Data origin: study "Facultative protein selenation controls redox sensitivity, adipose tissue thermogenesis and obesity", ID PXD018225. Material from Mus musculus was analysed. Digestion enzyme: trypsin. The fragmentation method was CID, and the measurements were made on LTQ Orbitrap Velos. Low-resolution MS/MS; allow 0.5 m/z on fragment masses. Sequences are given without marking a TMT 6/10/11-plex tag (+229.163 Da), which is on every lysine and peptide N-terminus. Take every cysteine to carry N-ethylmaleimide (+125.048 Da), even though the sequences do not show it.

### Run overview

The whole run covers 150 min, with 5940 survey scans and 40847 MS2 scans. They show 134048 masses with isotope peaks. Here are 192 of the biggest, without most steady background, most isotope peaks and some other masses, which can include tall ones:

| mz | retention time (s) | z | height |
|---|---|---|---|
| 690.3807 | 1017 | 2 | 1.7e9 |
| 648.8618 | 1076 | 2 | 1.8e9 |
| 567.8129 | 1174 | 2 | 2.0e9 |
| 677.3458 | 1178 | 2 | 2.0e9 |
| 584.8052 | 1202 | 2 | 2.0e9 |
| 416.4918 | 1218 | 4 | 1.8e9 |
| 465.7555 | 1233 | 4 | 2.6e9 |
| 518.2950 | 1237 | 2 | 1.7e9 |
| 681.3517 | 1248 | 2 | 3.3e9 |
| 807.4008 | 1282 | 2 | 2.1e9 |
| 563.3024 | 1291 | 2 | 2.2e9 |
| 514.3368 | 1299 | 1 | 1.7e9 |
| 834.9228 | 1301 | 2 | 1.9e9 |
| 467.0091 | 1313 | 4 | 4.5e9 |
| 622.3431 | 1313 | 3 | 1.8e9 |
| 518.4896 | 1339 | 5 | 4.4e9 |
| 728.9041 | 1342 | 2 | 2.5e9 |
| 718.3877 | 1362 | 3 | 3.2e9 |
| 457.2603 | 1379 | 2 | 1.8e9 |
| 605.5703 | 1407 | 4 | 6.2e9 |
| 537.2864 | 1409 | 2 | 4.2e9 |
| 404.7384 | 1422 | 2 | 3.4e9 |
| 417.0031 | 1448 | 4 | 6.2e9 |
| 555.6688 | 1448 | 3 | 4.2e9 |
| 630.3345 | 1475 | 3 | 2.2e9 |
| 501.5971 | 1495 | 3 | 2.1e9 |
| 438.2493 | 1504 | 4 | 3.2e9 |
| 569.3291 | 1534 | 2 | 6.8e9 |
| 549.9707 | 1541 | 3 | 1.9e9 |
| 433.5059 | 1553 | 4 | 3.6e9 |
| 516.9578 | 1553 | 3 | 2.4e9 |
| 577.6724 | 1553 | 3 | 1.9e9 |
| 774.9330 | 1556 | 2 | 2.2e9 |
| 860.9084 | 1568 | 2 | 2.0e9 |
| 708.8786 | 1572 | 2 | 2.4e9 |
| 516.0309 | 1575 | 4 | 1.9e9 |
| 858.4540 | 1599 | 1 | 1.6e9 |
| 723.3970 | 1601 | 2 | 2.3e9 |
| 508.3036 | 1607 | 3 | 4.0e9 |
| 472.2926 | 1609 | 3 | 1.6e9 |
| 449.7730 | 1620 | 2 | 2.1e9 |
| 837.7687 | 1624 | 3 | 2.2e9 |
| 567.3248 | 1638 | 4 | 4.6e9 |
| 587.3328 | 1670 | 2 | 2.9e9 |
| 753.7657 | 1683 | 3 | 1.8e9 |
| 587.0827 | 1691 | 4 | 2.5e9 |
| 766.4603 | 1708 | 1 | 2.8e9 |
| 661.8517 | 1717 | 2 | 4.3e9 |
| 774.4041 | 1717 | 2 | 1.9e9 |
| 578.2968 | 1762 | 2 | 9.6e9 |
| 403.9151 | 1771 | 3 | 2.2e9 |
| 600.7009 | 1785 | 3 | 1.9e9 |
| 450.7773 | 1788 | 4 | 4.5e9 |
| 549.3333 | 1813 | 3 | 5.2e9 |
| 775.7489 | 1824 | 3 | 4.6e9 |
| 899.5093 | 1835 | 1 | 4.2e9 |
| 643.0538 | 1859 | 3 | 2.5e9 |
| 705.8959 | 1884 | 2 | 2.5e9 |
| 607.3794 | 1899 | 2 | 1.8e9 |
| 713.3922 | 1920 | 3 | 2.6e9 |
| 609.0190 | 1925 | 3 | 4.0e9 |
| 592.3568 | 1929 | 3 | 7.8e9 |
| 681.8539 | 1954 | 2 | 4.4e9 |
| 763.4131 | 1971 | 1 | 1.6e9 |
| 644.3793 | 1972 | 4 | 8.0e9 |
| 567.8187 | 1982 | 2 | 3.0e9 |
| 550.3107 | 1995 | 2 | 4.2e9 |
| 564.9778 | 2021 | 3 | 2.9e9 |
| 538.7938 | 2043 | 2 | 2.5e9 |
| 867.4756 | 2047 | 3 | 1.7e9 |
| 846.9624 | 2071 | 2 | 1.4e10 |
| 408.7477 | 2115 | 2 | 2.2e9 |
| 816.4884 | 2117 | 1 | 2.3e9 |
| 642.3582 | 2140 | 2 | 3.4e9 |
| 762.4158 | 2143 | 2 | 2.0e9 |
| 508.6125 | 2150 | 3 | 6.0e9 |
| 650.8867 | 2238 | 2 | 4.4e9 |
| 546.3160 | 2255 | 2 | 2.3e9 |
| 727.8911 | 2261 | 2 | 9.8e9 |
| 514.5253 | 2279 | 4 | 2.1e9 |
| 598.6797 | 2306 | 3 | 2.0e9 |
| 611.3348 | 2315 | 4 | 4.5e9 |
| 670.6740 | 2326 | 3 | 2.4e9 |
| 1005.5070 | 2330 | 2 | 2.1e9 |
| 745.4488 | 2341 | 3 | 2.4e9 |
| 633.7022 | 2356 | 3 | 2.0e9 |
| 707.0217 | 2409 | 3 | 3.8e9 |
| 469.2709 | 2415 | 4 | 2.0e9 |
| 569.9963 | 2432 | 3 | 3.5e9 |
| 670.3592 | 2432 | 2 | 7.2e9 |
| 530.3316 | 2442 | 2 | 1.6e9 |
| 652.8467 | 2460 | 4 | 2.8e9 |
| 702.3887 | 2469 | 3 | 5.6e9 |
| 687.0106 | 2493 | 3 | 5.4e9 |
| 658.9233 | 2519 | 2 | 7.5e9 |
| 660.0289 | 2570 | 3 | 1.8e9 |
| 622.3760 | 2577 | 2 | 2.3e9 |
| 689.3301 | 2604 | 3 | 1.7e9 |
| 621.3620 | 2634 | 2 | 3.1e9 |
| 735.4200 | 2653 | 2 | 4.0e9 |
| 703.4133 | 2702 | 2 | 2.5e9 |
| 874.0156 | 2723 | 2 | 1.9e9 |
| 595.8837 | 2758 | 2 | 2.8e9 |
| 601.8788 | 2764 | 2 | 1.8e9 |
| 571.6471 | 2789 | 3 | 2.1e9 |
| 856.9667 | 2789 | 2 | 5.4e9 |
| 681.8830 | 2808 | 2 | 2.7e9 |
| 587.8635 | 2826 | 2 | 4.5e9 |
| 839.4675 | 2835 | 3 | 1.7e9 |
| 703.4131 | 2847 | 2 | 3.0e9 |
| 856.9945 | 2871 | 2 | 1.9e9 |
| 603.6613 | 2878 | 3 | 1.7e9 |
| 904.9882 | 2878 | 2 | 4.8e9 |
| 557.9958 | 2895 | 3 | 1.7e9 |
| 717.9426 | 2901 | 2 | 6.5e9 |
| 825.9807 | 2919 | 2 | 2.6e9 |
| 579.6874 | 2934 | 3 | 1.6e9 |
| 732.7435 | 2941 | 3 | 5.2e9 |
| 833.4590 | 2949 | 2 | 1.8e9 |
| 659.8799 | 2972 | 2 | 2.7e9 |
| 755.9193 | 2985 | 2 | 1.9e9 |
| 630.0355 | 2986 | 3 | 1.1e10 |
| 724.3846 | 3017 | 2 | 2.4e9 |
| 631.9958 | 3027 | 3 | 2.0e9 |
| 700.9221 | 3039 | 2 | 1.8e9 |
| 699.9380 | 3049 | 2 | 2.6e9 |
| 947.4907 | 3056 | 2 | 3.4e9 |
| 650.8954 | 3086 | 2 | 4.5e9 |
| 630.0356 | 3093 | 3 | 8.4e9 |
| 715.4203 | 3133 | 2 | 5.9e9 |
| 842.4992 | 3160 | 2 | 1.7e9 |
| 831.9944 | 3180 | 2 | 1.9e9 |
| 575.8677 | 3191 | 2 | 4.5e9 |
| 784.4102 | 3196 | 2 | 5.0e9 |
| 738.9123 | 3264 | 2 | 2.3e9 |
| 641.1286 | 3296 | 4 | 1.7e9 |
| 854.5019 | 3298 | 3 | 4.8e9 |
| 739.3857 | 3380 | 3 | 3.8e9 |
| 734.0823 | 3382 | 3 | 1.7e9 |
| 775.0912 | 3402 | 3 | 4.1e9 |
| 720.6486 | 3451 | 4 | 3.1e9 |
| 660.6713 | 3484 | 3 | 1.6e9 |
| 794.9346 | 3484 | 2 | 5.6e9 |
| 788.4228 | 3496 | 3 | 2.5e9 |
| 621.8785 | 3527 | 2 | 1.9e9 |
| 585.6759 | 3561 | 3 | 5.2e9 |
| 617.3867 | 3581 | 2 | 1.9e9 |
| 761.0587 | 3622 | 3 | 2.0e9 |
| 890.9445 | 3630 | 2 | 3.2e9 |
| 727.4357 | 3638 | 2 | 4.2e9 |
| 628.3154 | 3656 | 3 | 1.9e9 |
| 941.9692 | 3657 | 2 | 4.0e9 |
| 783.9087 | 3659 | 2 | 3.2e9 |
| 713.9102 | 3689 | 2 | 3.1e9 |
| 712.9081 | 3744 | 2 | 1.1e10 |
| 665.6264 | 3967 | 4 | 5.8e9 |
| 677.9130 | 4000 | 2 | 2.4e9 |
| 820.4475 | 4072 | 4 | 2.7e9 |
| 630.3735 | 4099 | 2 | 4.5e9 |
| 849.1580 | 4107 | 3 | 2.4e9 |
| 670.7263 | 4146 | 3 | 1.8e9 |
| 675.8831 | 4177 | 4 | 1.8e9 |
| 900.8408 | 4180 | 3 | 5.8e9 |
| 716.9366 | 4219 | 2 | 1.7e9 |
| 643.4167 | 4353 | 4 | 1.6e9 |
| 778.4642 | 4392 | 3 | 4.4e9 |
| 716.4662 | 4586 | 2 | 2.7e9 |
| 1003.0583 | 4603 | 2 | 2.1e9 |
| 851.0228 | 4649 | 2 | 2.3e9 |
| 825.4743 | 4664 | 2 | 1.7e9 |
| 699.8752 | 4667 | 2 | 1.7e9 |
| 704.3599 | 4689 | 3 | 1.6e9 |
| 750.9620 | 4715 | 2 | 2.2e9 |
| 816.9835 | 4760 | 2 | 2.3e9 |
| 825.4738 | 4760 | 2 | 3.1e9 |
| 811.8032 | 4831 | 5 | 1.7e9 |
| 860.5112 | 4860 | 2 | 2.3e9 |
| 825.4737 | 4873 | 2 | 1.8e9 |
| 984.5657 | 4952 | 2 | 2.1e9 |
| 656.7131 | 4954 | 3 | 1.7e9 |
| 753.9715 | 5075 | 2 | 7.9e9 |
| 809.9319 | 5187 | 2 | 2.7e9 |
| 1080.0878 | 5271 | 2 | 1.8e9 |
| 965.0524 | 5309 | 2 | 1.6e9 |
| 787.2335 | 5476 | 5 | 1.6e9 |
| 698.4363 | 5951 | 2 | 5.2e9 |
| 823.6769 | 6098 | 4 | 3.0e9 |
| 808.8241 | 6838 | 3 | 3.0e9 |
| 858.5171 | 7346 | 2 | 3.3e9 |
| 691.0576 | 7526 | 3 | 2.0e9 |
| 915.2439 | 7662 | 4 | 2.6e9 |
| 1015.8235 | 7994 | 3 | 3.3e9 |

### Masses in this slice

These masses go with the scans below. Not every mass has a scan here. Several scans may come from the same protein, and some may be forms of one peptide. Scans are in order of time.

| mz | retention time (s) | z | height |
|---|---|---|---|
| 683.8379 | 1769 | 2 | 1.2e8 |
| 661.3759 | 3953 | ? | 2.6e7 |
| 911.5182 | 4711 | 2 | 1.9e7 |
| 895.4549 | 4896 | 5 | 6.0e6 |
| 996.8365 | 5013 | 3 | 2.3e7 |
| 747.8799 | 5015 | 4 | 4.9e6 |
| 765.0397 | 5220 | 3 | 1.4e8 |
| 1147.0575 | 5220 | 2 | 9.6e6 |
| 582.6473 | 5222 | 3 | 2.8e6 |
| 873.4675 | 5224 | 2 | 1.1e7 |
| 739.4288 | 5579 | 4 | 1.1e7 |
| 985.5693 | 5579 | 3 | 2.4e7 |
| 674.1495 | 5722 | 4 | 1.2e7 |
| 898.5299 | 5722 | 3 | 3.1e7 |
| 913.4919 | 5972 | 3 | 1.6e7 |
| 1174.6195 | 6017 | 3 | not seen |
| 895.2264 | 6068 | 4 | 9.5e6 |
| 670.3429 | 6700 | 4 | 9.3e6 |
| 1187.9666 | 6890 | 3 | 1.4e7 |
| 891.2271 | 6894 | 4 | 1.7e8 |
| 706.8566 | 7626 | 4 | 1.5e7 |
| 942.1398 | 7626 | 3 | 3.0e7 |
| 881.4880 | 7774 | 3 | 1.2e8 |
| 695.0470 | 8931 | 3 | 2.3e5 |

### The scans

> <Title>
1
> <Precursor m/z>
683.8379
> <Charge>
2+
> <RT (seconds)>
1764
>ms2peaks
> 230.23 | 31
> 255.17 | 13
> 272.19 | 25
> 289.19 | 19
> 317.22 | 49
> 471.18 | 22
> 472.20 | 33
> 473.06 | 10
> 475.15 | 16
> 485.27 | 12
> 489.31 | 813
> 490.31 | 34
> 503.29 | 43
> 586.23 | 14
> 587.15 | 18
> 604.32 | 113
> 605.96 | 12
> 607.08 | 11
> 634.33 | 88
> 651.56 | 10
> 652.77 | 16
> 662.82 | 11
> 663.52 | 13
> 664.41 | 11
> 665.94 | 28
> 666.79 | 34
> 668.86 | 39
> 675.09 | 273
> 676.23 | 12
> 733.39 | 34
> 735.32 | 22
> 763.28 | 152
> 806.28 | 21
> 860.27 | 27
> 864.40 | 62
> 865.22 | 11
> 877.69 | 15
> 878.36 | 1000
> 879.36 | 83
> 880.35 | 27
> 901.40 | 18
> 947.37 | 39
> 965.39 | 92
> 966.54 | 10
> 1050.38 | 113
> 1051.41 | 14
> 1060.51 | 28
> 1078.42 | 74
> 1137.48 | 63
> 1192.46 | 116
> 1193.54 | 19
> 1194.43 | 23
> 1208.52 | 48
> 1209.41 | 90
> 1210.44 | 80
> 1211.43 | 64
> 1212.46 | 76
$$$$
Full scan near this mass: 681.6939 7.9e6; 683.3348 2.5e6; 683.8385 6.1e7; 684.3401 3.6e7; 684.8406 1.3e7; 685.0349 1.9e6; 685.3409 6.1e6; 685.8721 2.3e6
Annotated peaks:
mz,ion
489.31,y4
604.32,y5
733.39,y6
864.40,y7
1050.38,y8
317.22,b1
503.29,b2
634.33,b3
763.28,b4
878.36,b5
965.39,b6
1078.42,b7
1192.46,b8
272.19,y2-NH3
471.18,y4-H2O
472.20,y4-NH3
860.27,b5-H2O
947.37,b6-H2O
1060.51,b7-H2O
735.32,a4
675.09,p-H2O²⁺
473.06,y4-NH3+i
490.31,y4+i
865.22,y7+i
879.36,b5+i
966.54,b6+i
1051.41,y8+i
1193.54,b8+i
Possible sequences:
1. SWMEDSLNR: 99%

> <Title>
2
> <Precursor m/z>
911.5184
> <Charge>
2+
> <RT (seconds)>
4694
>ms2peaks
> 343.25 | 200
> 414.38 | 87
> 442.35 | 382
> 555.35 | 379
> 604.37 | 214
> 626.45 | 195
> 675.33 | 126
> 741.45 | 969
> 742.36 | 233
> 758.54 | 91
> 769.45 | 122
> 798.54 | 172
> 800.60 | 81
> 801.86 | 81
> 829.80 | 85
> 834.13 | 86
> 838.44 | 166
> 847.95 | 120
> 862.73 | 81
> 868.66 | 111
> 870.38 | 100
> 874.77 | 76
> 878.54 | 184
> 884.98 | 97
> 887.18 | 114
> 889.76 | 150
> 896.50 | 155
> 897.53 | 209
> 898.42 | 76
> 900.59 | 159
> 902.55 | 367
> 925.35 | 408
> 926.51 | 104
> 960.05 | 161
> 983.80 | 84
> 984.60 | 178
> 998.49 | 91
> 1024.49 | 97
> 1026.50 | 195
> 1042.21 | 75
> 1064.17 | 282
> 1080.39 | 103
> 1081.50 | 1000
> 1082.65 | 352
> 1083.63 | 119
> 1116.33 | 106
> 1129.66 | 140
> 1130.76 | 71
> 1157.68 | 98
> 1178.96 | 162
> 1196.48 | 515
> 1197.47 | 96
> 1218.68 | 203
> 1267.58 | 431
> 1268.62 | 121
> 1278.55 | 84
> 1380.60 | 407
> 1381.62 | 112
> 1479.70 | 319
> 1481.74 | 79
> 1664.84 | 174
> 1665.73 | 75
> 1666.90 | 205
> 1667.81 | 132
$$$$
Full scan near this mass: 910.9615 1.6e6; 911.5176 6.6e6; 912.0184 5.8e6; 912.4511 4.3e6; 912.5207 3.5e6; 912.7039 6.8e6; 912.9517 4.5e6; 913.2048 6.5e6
Annotated peaks:
mz,ion
604.37,y2
675.33,y3
838.44,y4
925.35,y5
1024.49,y6
1081.50,y7
1196.48,y8
1267.58,y9
1380.60,y10
1479.70,y11
343.25,b1
442.35,b2
555.35,b3
626.45,b4
741.45,b5
798.54,b6
897.53,b7
984.60,b8
1218.68,b10
1129.66,b9-H2O
414.38,a2
902.55,p-H2O²⁺
742.36,b5+i
898.42,b7+i
926.51,y5+i
1082.65,y7+i
1130.76,b9-H2O+i
1197.47,y8+i
1268.62,y9+i
1381.62,y10+i
Possible sequences:
1. LVLADGVSYACK: 99%

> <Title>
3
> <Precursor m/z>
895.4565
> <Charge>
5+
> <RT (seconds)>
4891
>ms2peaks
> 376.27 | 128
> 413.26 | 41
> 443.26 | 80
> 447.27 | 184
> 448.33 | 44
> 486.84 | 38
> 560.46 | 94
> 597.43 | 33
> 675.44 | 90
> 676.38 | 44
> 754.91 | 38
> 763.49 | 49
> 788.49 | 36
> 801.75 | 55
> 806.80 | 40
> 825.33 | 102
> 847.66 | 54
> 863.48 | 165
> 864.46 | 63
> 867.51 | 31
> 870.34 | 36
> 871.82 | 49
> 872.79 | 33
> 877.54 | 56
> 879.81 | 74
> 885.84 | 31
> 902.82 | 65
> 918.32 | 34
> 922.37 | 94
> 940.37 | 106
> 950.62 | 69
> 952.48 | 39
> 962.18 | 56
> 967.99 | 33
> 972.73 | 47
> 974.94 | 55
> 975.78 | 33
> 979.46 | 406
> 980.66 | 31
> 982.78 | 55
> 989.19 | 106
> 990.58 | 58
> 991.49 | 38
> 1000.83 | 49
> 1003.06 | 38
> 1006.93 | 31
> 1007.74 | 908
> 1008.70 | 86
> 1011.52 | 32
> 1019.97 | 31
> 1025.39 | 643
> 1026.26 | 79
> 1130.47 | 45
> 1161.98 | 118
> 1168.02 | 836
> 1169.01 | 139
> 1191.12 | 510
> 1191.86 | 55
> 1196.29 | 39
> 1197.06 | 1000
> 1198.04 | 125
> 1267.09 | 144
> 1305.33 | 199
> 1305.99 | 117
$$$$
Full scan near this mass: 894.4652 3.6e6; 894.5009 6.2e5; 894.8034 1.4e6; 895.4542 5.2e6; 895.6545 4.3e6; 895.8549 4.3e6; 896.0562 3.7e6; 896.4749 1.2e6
Annotated peaks:
mz,ion
376.27,y1
447.27,y2
560.46,y3
675.44,y4
788.49,y5
443.26,y6²⁺
972.73,y7
486.84,y7²⁺
990.58,b16²⁺
825.33,b21³⁺
989.19,b25³⁺
1007.74,b26³⁺
1168.02,b30³⁺
1305.33,b34³⁺
867.51,y6-H2O
940.37,b24-H2O³⁺
448.33,y2+i
676.38,y4+i
Possible sequences:
1. CSDAAGYPHATHDLEGPPLDAYSIQGQHTISPLDLAK picked at isotope +1: 90%

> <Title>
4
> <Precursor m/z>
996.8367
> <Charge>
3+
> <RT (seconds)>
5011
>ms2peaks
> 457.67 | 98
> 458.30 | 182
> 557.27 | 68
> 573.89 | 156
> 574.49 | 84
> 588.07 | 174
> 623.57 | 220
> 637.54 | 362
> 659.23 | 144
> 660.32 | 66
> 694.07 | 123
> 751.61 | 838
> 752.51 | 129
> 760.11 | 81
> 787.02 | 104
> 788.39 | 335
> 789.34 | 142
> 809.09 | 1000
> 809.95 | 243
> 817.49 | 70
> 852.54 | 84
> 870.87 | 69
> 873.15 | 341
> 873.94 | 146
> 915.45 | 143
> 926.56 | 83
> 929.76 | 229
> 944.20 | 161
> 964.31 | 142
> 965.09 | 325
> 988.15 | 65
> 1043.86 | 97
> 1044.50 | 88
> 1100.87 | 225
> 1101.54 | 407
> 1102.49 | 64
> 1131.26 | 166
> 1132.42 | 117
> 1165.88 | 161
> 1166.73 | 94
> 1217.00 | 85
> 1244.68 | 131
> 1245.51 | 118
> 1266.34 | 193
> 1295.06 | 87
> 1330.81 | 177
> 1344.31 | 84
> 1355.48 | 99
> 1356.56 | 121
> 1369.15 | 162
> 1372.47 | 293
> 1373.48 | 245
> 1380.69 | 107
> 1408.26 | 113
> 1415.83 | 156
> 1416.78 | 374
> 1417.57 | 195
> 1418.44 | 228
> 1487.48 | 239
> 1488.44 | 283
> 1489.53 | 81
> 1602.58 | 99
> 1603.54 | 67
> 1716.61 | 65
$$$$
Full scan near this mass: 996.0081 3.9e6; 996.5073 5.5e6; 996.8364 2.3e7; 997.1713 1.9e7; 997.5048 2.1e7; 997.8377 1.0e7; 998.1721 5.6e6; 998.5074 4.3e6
Annotated peaks:
mz,ion
659.23,y5
788.39,y6
1131.26,y8
1372.47,y10
1487.48,y11
1602.58,y12
1217.00,y17²⁺
1266.34,y18²⁺
1330.81,y19²⁺
458.30,b2
557.27,b3
457.67,b4²⁺
588.07,b6²⁺
637.54,b7²⁺
694.07,b8²⁺
751.61,b9²⁺
809.09,b10²⁺
873.15,b11²⁺
929.76,b12²⁺
1043.86,b13²⁺
1101.54,b14²⁺
1165.88,b15²⁺
1355.48,y10-NH3
660.32,y5+i
789.34,y6+i
1132.42,y8+i
1373.48,y10+i
1603.54,y12+i
Possible sequences:
1. VEVKPYVLDDQLCDECQGAR: 99%

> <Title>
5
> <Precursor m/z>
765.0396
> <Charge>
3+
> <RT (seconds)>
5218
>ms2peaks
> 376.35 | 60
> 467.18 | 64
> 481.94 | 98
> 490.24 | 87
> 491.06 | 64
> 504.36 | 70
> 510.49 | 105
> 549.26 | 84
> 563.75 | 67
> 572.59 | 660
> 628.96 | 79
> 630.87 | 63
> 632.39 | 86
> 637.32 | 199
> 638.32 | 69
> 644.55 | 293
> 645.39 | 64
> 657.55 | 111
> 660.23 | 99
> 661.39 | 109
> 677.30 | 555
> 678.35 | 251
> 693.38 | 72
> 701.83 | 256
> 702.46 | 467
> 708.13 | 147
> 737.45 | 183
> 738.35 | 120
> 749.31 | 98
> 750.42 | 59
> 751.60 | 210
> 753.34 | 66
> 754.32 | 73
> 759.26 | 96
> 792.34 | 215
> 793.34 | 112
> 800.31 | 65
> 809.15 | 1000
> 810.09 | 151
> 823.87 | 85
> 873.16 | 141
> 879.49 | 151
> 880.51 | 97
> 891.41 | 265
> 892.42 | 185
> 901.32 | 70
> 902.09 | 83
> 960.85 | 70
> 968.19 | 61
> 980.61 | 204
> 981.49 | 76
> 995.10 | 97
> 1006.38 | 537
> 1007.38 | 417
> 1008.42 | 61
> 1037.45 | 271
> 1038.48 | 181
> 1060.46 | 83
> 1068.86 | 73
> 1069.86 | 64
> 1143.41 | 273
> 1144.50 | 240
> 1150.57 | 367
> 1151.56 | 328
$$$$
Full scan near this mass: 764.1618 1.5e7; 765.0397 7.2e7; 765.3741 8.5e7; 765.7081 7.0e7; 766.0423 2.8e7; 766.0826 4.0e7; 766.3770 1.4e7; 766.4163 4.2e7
Annotated peaks:
mz,ion
549.26,y4
677.30,y5
792.34,y6
891.41,y7
1006.38,y8
1143.41,y9
572.59,y9²⁺
628.96,y10²⁺
657.55,y11²⁺
708.13,y12²⁺
968.19,y16²⁺
490.24,b2
637.32,b3
879.49,b5
980.61,b6
1037.45,b7
1150.57,b8
644.55,b9²⁺
701.83,b10²⁺
751.60,b11²⁺
809.15,b12²⁺
873.16,b13²⁺
1060.46,b16²⁺
759.26,p-H2O³⁺
638.32,b3+i
678.35,y5+i
793.34,y6+i
880.51,b5+i
892.42,y7+i
981.49,b6+i
1007.38,y8+i
1038.48,b7+i
1144.50,y9+i
1151.56,b8+i
Possible sequences:
1. EMFEITGLHDVDQGWMR: 99%

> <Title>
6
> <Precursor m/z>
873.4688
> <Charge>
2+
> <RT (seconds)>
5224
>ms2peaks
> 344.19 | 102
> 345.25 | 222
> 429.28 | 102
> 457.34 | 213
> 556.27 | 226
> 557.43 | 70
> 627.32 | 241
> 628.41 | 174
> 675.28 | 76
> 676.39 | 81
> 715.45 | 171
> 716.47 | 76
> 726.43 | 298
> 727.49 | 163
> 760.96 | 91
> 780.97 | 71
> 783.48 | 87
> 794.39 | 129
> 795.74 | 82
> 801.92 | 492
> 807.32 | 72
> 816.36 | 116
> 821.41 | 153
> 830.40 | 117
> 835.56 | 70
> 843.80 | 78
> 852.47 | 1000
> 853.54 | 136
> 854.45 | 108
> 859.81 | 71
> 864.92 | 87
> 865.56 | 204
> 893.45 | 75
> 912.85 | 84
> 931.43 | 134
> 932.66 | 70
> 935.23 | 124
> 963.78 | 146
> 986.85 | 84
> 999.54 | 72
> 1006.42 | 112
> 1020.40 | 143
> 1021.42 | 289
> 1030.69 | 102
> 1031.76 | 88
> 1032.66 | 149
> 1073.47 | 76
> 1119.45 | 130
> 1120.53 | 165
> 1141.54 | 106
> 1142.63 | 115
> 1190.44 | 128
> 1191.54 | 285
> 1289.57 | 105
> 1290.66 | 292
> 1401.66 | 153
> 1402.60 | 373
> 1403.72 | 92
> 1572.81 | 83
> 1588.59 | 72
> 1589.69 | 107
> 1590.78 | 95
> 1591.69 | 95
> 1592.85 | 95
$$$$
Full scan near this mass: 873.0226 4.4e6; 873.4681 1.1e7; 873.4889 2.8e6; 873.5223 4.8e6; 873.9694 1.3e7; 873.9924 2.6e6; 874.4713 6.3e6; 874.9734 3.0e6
Annotated peaks:
mz,ion
345.25,y3
1020.40,y9
1119.45,y10
1190.44,y11
1289.57,y12
1402.60,y13
344.19,b1
457.34,b2
556.27,b3
627.32,b4
726.43,b5
783.48,b6
1401.66,b11
893.45,b8-H2O
429.28,a2
557.43,b3+i
727.49,b5+i
1403.72,y13+i
Possible sequences:
1. NIVAVGAGFCDGLR: 99%

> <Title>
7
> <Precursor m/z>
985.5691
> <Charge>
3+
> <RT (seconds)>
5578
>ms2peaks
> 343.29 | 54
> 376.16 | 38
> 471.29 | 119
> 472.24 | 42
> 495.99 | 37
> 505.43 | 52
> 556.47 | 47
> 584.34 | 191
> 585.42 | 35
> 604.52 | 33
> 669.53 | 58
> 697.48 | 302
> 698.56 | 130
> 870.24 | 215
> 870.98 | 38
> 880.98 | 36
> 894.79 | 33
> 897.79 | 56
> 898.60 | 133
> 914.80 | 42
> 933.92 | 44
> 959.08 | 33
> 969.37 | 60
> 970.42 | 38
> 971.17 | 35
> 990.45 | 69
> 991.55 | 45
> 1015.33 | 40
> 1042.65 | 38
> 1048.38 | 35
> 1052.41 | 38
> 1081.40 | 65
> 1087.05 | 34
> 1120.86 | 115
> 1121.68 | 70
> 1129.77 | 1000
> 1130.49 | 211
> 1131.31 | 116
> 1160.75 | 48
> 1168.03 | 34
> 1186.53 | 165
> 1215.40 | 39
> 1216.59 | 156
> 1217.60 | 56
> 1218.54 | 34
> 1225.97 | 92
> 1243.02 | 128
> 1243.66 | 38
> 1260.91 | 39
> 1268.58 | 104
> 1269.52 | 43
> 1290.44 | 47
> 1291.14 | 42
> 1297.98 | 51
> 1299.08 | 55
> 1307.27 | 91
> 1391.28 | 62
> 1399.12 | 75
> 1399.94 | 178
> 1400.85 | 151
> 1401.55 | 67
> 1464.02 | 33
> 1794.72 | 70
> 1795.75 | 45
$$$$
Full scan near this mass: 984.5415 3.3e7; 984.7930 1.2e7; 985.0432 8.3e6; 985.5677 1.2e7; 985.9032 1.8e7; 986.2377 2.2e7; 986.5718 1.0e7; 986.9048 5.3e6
Annotated peaks:
mz,ion
376.16,y1
990.45,y7
1216.59,y9
1794.72,y15
1129.77,y19²⁺
1186.53,y20²⁺
1243.02,y21²⁺
343.29,b1
471.29,b2
584.34,b3
697.48,b4
1160.75,b8
870.24,b14²⁺
1225.97,b21²⁺
1120.86,y19-H2O²⁺ or y19-NH3²⁺
472.24,b2+i
585.42,b3+i
698.56,b4+i
991.55,y7+i
1217.60,y9+i
1795.75,y15+i
Possible sequences:
1. LQLLPPIRPPPASEPEPGTMVEK: 99%

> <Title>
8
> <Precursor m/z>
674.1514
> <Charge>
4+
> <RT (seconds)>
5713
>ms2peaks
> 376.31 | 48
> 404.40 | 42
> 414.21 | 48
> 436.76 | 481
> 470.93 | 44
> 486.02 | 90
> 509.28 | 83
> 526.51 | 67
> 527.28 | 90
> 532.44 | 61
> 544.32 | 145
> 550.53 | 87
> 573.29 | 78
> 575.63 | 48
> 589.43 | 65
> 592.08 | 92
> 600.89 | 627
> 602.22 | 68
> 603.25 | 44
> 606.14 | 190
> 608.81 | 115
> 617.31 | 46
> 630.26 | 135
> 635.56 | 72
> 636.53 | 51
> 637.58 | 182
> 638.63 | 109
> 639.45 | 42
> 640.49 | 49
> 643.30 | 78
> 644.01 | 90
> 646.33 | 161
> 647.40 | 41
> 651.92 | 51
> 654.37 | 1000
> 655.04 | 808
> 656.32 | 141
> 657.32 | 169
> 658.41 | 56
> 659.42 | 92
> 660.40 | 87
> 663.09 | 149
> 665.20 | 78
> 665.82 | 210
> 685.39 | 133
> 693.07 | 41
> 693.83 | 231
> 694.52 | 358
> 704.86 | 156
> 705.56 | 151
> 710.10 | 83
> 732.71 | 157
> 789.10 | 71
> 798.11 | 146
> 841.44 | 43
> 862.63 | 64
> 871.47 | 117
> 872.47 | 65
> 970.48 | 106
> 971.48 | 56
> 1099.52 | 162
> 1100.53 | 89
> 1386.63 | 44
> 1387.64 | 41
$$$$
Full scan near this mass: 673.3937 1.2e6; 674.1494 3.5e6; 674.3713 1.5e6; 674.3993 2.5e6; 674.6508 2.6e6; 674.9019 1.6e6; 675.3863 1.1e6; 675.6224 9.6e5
Annotated peaks:
mz,ion
376.31,y1
659.42,y4
606.14,y7²⁺
654.37,y8²⁺
436.76,y8³⁺
704.86,y9²⁺
798.11,y10²⁺
532.44,y10³⁺
862.63,y11²⁺
685.39,b4
871.47,b5
970.48,b6
1099.52,b7
643.30,b8²⁺
1386.63,b9
693.83,b9²⁺
789.10,y10-H2O²⁺
657.32,a4
544.32,a3 or y3-H2O
872.47,b5+i
971.48,b6+i
1100.53,b7+i
1387.64,b9+i
Possible sequences:
1. DNLLWVEWTPPPKPVSK: 99%

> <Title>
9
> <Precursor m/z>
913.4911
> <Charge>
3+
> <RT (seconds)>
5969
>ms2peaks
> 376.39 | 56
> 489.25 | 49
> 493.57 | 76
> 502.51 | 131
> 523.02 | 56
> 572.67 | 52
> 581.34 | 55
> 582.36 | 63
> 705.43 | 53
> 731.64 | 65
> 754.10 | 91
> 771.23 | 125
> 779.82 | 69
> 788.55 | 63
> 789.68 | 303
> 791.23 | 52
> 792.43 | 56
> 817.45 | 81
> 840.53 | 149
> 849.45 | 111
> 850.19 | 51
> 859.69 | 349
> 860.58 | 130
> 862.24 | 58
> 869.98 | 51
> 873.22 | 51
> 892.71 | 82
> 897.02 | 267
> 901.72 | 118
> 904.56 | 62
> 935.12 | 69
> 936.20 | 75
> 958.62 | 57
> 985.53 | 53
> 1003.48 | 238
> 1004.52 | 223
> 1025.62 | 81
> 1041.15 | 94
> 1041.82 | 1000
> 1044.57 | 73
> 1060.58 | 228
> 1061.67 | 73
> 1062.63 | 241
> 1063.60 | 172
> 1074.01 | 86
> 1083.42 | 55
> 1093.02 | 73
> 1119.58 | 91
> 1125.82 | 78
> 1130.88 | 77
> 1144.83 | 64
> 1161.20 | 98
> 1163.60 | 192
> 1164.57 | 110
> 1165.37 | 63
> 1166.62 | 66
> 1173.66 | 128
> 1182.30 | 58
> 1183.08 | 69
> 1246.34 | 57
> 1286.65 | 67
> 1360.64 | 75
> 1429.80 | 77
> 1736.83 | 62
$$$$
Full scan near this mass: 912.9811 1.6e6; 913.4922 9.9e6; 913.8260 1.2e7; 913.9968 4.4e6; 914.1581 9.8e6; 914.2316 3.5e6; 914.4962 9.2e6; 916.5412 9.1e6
Annotated peaks:
mz,ion
376.39,y1
489.25,y2
705.43,y4
792.43,y5
849.45,y6
1003.48,y8
502.51,y8²⁺
1060.58,y9
581.34,y10²⁺
788.55,y14²⁺
1062.63,b6
1163.60,b7
754.10,b10²⁺
789.68,b11²⁺
1182.30,b20²⁺
985.53,y8-H2O
1044.57,b6-H2O
859.69,b13-H2O²⁺
1061.67,y9+i
1063.60,b6+i
1164.57,b7+i
Possible sequences:
1. CYQITVTPVFATGPGGSESLK: 99%

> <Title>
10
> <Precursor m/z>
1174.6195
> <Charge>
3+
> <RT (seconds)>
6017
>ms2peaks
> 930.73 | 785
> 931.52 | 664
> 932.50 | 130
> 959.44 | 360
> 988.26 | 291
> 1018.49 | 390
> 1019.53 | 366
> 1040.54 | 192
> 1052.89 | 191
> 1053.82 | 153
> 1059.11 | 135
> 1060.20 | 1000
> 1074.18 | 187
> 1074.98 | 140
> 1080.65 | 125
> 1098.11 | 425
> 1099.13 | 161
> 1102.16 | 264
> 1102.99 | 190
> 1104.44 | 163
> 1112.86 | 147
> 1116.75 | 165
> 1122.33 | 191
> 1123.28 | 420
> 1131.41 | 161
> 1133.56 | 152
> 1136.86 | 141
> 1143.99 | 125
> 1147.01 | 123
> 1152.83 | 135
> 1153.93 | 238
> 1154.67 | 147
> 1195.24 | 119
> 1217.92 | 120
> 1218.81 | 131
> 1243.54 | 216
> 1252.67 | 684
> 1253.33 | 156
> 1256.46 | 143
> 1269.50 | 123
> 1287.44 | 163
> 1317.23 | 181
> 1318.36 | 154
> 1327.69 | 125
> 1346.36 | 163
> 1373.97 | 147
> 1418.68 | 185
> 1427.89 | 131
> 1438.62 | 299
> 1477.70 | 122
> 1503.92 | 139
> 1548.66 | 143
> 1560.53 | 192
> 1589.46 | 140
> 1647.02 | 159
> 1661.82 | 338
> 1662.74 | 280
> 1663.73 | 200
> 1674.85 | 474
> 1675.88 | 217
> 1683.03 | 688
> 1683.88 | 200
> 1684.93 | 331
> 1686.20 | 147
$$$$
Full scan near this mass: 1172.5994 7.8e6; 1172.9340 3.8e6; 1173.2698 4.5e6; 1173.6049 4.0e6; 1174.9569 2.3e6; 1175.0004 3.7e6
Annotated peaks:
mz,ion
1018.49,y8
1133.56,y9
930.73,y13²⁺
1217.92,y18²⁺
1346.36,y20²⁺
1589.46,y22²⁺
1060.20,y22³⁺
959.44,b4
1661.82,b10
1074.18,b12²⁺
1195.24,b14²⁺
1252.67,b15²⁺
1317.23,b16²⁺
1373.97,b17²⁺
1560.53,b20²⁺
1674.85,b22²⁺
1662.74,b10+i
Possible sequences:
1. DKEQELSEEDKQLQ(deam)DELEMLVER: 45%
2. DKEQ(deam)ELSEEDKQLQDELEMLVER: 25%
3. DKEQELSEEDKQ(deam)LQDELEMLVER: 20%
Too few site-determining ions to place the modification firmly.

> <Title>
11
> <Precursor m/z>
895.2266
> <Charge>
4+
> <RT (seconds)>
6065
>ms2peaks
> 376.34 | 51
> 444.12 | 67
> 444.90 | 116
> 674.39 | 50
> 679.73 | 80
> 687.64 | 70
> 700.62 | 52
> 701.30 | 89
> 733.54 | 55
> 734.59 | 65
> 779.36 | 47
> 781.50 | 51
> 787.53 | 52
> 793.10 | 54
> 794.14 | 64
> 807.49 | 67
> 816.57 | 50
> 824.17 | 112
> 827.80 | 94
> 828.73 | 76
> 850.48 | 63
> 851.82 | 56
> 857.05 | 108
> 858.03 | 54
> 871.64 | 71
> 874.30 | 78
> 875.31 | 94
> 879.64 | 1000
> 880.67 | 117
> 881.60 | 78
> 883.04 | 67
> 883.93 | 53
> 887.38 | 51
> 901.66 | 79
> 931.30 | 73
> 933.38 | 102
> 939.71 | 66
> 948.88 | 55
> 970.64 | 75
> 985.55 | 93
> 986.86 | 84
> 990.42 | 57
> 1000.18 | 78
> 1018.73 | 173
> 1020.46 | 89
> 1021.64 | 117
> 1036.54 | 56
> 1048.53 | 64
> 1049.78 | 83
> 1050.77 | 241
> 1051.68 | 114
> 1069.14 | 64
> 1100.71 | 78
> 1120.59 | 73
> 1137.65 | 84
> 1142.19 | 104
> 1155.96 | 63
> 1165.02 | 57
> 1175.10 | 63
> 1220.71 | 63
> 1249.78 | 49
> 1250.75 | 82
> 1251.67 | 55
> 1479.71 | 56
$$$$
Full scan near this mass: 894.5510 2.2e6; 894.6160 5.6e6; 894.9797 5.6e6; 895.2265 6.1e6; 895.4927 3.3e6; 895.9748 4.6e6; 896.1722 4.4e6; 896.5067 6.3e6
Annotated peaks:
mz,ion
376.34,y1
674.39,y4
787.53,y5
687.64,y8²⁺
1050.77,y14²⁺
1249.78,y17²⁺
733.54,b4
1137.65,b8
1250.75,b9
857.05,b12²⁺
1120.59,b8-NH3
827.80,y17-H2O³⁺ or y17-NH3³⁺
933.38,b6 or y12²⁺
1251.67,b9+i
Possible sequences:
1. FIQDSIFGLCPHM(ox)TEDNKDLIQGK: 90%

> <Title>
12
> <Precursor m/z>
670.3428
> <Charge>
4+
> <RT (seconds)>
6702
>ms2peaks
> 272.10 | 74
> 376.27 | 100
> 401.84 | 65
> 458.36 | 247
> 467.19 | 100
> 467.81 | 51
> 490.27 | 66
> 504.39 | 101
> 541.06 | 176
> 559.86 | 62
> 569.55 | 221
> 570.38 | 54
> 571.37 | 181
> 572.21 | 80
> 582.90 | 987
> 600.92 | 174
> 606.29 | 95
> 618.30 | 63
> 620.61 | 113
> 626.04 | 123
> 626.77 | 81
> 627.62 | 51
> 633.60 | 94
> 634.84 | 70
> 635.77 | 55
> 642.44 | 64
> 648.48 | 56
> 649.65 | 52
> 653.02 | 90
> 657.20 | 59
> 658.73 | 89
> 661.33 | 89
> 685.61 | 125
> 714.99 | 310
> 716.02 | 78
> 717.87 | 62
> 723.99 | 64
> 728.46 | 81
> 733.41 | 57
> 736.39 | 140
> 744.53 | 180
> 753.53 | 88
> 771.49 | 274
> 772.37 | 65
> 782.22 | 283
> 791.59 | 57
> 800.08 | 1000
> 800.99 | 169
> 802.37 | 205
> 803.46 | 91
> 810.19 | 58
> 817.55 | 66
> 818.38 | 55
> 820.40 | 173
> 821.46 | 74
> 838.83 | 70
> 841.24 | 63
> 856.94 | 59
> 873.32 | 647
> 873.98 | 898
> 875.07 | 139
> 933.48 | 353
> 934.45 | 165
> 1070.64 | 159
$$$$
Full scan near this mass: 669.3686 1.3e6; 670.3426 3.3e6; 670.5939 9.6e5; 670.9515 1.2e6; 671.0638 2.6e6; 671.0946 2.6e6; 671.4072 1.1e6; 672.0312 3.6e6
Relative to scan 11, this peptide measures about 899.54 Da lighter. The peaks in common include that scan's b4, b12²⁺ and y1. Moved by the same mass, divided by the ion's charge: scan 11's y14²⁺ to 600.92 (y8²⁺ here), y17²⁺ to 800.08 (y11²⁺ here).
Annotated peaks:
mz,ion
376.27,y1
600.92,y8²⁺
714.99,y9²⁺
771.49,y10²⁺
800.08,y11²⁺
873.32,y12²⁺
582.90,y12³⁺
620.61,y13³⁺
618.30,b3
733.41,b4
820.40,b5
933.48,b6
626.04,b9²⁺
856.94,b12²⁺
802.37,b5-H2O
821.46,b5+i
934.45,b6+i
Possible sequences:
1. FIQDSIFGLCPHMTEDNK: 99%

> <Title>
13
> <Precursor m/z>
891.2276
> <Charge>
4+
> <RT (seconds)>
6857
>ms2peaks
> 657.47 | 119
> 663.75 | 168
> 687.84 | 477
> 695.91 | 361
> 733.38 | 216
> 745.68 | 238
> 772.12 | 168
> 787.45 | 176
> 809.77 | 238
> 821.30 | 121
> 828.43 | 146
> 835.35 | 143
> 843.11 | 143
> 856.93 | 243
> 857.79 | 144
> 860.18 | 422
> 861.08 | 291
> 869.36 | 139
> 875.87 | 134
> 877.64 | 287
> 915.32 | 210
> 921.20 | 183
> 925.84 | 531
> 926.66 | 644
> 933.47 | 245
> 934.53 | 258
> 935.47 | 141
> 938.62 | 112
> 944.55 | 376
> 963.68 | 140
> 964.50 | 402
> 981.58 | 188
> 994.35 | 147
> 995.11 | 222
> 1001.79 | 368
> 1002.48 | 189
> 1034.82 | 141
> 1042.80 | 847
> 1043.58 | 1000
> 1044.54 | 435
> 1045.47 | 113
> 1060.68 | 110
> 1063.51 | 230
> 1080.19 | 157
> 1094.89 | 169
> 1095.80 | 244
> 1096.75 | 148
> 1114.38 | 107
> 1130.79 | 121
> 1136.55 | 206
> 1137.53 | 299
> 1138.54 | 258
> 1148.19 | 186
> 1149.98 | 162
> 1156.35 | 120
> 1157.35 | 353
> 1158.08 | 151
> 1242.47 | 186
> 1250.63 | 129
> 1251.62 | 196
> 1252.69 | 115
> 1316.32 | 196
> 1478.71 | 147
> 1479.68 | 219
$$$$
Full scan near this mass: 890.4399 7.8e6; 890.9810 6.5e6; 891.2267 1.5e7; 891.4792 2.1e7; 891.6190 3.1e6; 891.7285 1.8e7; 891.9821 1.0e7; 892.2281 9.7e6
Against scan 11, this peptide measures about 16.00 Da lighter. Shared peaks include scan 11's b4, b8, b9, b12²⁺ and y5. Moved by the same mass, divided by the ion's charge: scan 11's y14²⁺ to 1042.80.
Annotated peaks:
mz,ion
787.45,y5
860.18,y11²⁺
994.35,y13²⁺
1042.80,y14²⁺
733.38,b4
933.47,b6
1137.53,b8
1250.63,b9
1478.71,b10
856.93,b12²⁺
925.84,y12²⁺ or b19³⁺
1138.54,b8+i
Possible sequences:
1. FIQDSIFGLCPHMTEDNKDLIQGK: 99%

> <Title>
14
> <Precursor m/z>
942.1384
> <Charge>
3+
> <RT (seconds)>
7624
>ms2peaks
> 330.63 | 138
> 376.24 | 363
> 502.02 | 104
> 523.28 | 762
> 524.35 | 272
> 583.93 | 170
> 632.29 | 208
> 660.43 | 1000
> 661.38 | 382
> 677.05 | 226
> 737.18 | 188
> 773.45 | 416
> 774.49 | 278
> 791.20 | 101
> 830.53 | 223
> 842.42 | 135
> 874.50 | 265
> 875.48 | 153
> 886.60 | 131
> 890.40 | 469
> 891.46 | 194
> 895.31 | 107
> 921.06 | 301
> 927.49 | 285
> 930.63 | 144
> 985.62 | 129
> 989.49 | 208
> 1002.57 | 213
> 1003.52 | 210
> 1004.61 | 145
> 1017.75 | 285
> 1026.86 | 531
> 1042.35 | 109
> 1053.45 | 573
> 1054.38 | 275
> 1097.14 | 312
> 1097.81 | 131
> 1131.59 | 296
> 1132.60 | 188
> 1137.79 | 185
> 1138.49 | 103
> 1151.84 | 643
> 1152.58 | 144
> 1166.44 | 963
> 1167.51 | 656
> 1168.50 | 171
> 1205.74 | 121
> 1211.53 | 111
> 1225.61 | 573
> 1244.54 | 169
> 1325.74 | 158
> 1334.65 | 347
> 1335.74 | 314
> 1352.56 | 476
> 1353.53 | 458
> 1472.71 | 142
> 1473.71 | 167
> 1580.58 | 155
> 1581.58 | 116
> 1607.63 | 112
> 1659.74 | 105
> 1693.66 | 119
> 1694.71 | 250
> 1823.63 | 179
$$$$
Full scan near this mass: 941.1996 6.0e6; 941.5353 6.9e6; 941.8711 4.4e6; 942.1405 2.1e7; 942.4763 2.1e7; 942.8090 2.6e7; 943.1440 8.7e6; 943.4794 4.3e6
Annotated peaks:
mz,ion
376.24,y1
523.28,y2
660.43,y3
330.63,y3²⁺
773.45,y4
874.50,y5
1002.57,y6
502.02,y6²⁺
1131.59,y7
1244.54,y8
1472.71,y9
737.18,y9²⁺
886.60,y11²⁺
1097.14,y14²⁺
632.29,b4
890.40,b6
1053.45,b7
1166.44,b8
583.93,b8²⁺
1352.56,b9
677.05,b9²⁺
1580.58,b10
791.20,b10²⁺
1693.66,b11
1026.86,b14²⁺
1151.84,b16²⁺
985.62,y6-NH3
1138.49,a8
524.35,y2+i
661.38,y3+i
875.48,y5+i
891.46,b6+i
1054.38,b7+i
1132.60,y7+i
1167.51,b8+i
1353.53,b9+i
1581.58,b10+i
Possible sequences:
1. GETDEEYLWCIEQTLHFK: 99%

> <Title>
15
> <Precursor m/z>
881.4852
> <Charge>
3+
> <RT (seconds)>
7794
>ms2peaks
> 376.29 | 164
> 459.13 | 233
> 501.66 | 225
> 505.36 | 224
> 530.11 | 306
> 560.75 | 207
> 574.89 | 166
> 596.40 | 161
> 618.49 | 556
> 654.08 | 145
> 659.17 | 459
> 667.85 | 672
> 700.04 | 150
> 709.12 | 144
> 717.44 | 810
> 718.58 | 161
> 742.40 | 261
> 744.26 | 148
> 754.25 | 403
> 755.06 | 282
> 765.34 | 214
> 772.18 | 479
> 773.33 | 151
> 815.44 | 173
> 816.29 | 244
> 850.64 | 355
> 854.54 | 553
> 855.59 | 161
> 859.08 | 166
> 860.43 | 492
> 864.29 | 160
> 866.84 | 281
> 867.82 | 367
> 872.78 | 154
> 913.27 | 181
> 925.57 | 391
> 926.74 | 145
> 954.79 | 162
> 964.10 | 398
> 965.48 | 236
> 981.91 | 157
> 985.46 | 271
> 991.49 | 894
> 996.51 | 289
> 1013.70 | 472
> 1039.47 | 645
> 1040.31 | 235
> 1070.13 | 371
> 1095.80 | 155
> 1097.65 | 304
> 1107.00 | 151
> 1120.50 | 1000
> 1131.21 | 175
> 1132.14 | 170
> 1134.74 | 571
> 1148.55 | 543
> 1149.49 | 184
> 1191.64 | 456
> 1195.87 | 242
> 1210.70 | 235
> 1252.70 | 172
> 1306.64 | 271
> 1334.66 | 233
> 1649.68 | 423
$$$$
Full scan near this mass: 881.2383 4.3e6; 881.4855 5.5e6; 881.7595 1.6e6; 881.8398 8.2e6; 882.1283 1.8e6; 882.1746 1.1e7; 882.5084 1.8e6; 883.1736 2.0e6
Annotated peaks: none made
Possible sequences: none found

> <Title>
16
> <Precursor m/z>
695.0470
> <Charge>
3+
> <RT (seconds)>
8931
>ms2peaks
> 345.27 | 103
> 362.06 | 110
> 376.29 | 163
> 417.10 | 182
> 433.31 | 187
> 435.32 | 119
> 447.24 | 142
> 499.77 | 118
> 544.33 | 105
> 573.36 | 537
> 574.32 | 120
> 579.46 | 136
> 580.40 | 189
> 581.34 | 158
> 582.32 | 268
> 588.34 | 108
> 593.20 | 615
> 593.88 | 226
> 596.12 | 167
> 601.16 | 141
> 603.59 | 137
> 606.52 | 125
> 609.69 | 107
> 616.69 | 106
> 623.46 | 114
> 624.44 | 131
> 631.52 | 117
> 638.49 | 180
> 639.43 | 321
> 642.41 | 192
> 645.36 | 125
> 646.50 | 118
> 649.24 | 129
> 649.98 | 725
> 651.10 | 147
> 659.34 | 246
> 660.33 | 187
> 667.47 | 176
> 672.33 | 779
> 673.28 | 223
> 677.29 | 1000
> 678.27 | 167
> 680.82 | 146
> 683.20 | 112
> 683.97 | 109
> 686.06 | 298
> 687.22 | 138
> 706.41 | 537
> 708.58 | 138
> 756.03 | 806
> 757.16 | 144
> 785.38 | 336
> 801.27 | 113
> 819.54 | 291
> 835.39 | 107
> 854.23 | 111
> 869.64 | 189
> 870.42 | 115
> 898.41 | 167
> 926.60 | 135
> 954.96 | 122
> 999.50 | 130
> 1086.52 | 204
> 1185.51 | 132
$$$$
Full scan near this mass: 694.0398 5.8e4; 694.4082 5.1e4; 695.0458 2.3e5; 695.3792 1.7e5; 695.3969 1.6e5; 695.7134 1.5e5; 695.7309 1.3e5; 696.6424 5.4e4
Annotated peaks:
mz,ion
345.27,y3
573.36,y4
672.33,y5
785.38,y6
499.77,y8²⁺
642.41,b4
1086.52,b7
1185.51,b8
593.20,b8²⁺
649.98,b9²⁺
706.41,b10²⁺
756.03,b11²⁺
926.60,b13²⁺
954.96,b14²⁺
574.32,y4+i
673.28,y5+i
Possible sequences:
1. AEVITCDVLLVCIGR: 90%

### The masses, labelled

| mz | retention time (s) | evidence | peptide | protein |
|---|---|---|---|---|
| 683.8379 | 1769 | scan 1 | SWMEDSLNR | Cpeb4 |
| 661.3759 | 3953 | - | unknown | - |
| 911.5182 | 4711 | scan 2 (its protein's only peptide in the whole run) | LVLADGVSYACK | Npepl1 (rests on one peptide) |
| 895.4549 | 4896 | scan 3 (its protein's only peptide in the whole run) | CSDAAGYPHATHDLEGPPLDAYSIQGQHTISPLDLAK picked at isotope +1 | Pcbp1 (rests on one peptide) |
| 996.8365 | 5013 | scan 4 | VEVKPYVLDDQLCDECQGAR | Cpeb4 |
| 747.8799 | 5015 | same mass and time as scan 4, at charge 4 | VEVKPYVLDDQLCDECQGAR | Cpeb4 |
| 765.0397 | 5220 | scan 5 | EMFEITGLHDVDQGWMR | Chid1 |
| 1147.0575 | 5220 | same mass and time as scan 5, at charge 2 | EMFEITGLHDVDQGWMR | Chid1 |
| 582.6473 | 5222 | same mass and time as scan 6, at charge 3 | NIVAVGAGFCDGLR | Gpd1l |
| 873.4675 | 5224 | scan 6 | NIVAVGAGFCDGLR | Gpd1l |
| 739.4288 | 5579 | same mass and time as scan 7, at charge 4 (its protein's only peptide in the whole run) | LQLLPPIRPPPASEPEPGTMVEK | Gramd1a (rests on one peptide) |
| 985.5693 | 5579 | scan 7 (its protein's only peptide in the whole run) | LQLLPPIRPPPASEPEPGTMVEK | Gramd1a (rests on one peptide) |
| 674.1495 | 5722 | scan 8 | DNLLWVEWTPPPKPVSK | Il6st |
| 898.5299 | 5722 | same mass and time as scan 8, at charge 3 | DNLLWVEWTPPPKPVSK | Il6st |
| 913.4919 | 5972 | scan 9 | CYQITVTPVFATGPGGSESLK | Il6st |
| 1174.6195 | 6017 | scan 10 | DKEQELSEEDKQLQ(deam)DELEMLVER (site uncertain) | Psmd2 |
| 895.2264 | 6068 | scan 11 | FIQDSIFGLCPHM(ox)TEDNKDLIQGK | Pdia3 |
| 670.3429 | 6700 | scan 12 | FIQDSIFGLCPHMTEDNK | Pdia3 |
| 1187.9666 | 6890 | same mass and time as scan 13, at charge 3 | FIQDSIFGLCPHMTEDNKDLIQGK | Pdia3 |
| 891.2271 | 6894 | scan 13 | FIQDSIFGLCPHMTEDNKDLIQGK | Pdia3 |
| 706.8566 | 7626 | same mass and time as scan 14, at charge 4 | GETDEEYLWCIEQTLHFK | Ahcy |
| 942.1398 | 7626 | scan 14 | GETDEEYLWCIEQTLHFK | Ahcy |
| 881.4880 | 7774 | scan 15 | unknown | - |
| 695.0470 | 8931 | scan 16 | AEVITCDVLLVCIGR | Dld |

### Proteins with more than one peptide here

- Scans 1 and 4: 2 peptides of Cytoplasmic polyadenylation element-binding protein 4 (Cpeb4, Q7TN98). These scans cover residues 359-367 and 655-674 of its 729 residues.
- Scans 8 and 9: 2 peptides of Interleukin-6 receptor subunit beta (Il6st, Q00560). These scans cover residues 434-450 and 489-509 of its 917 residues.
- Scans 11, 12 and 13: 2 peptides of Protein disulfide-isomerase A3 (Pdia3, P27773). These scans cover residues 235-258 of its 505 residues.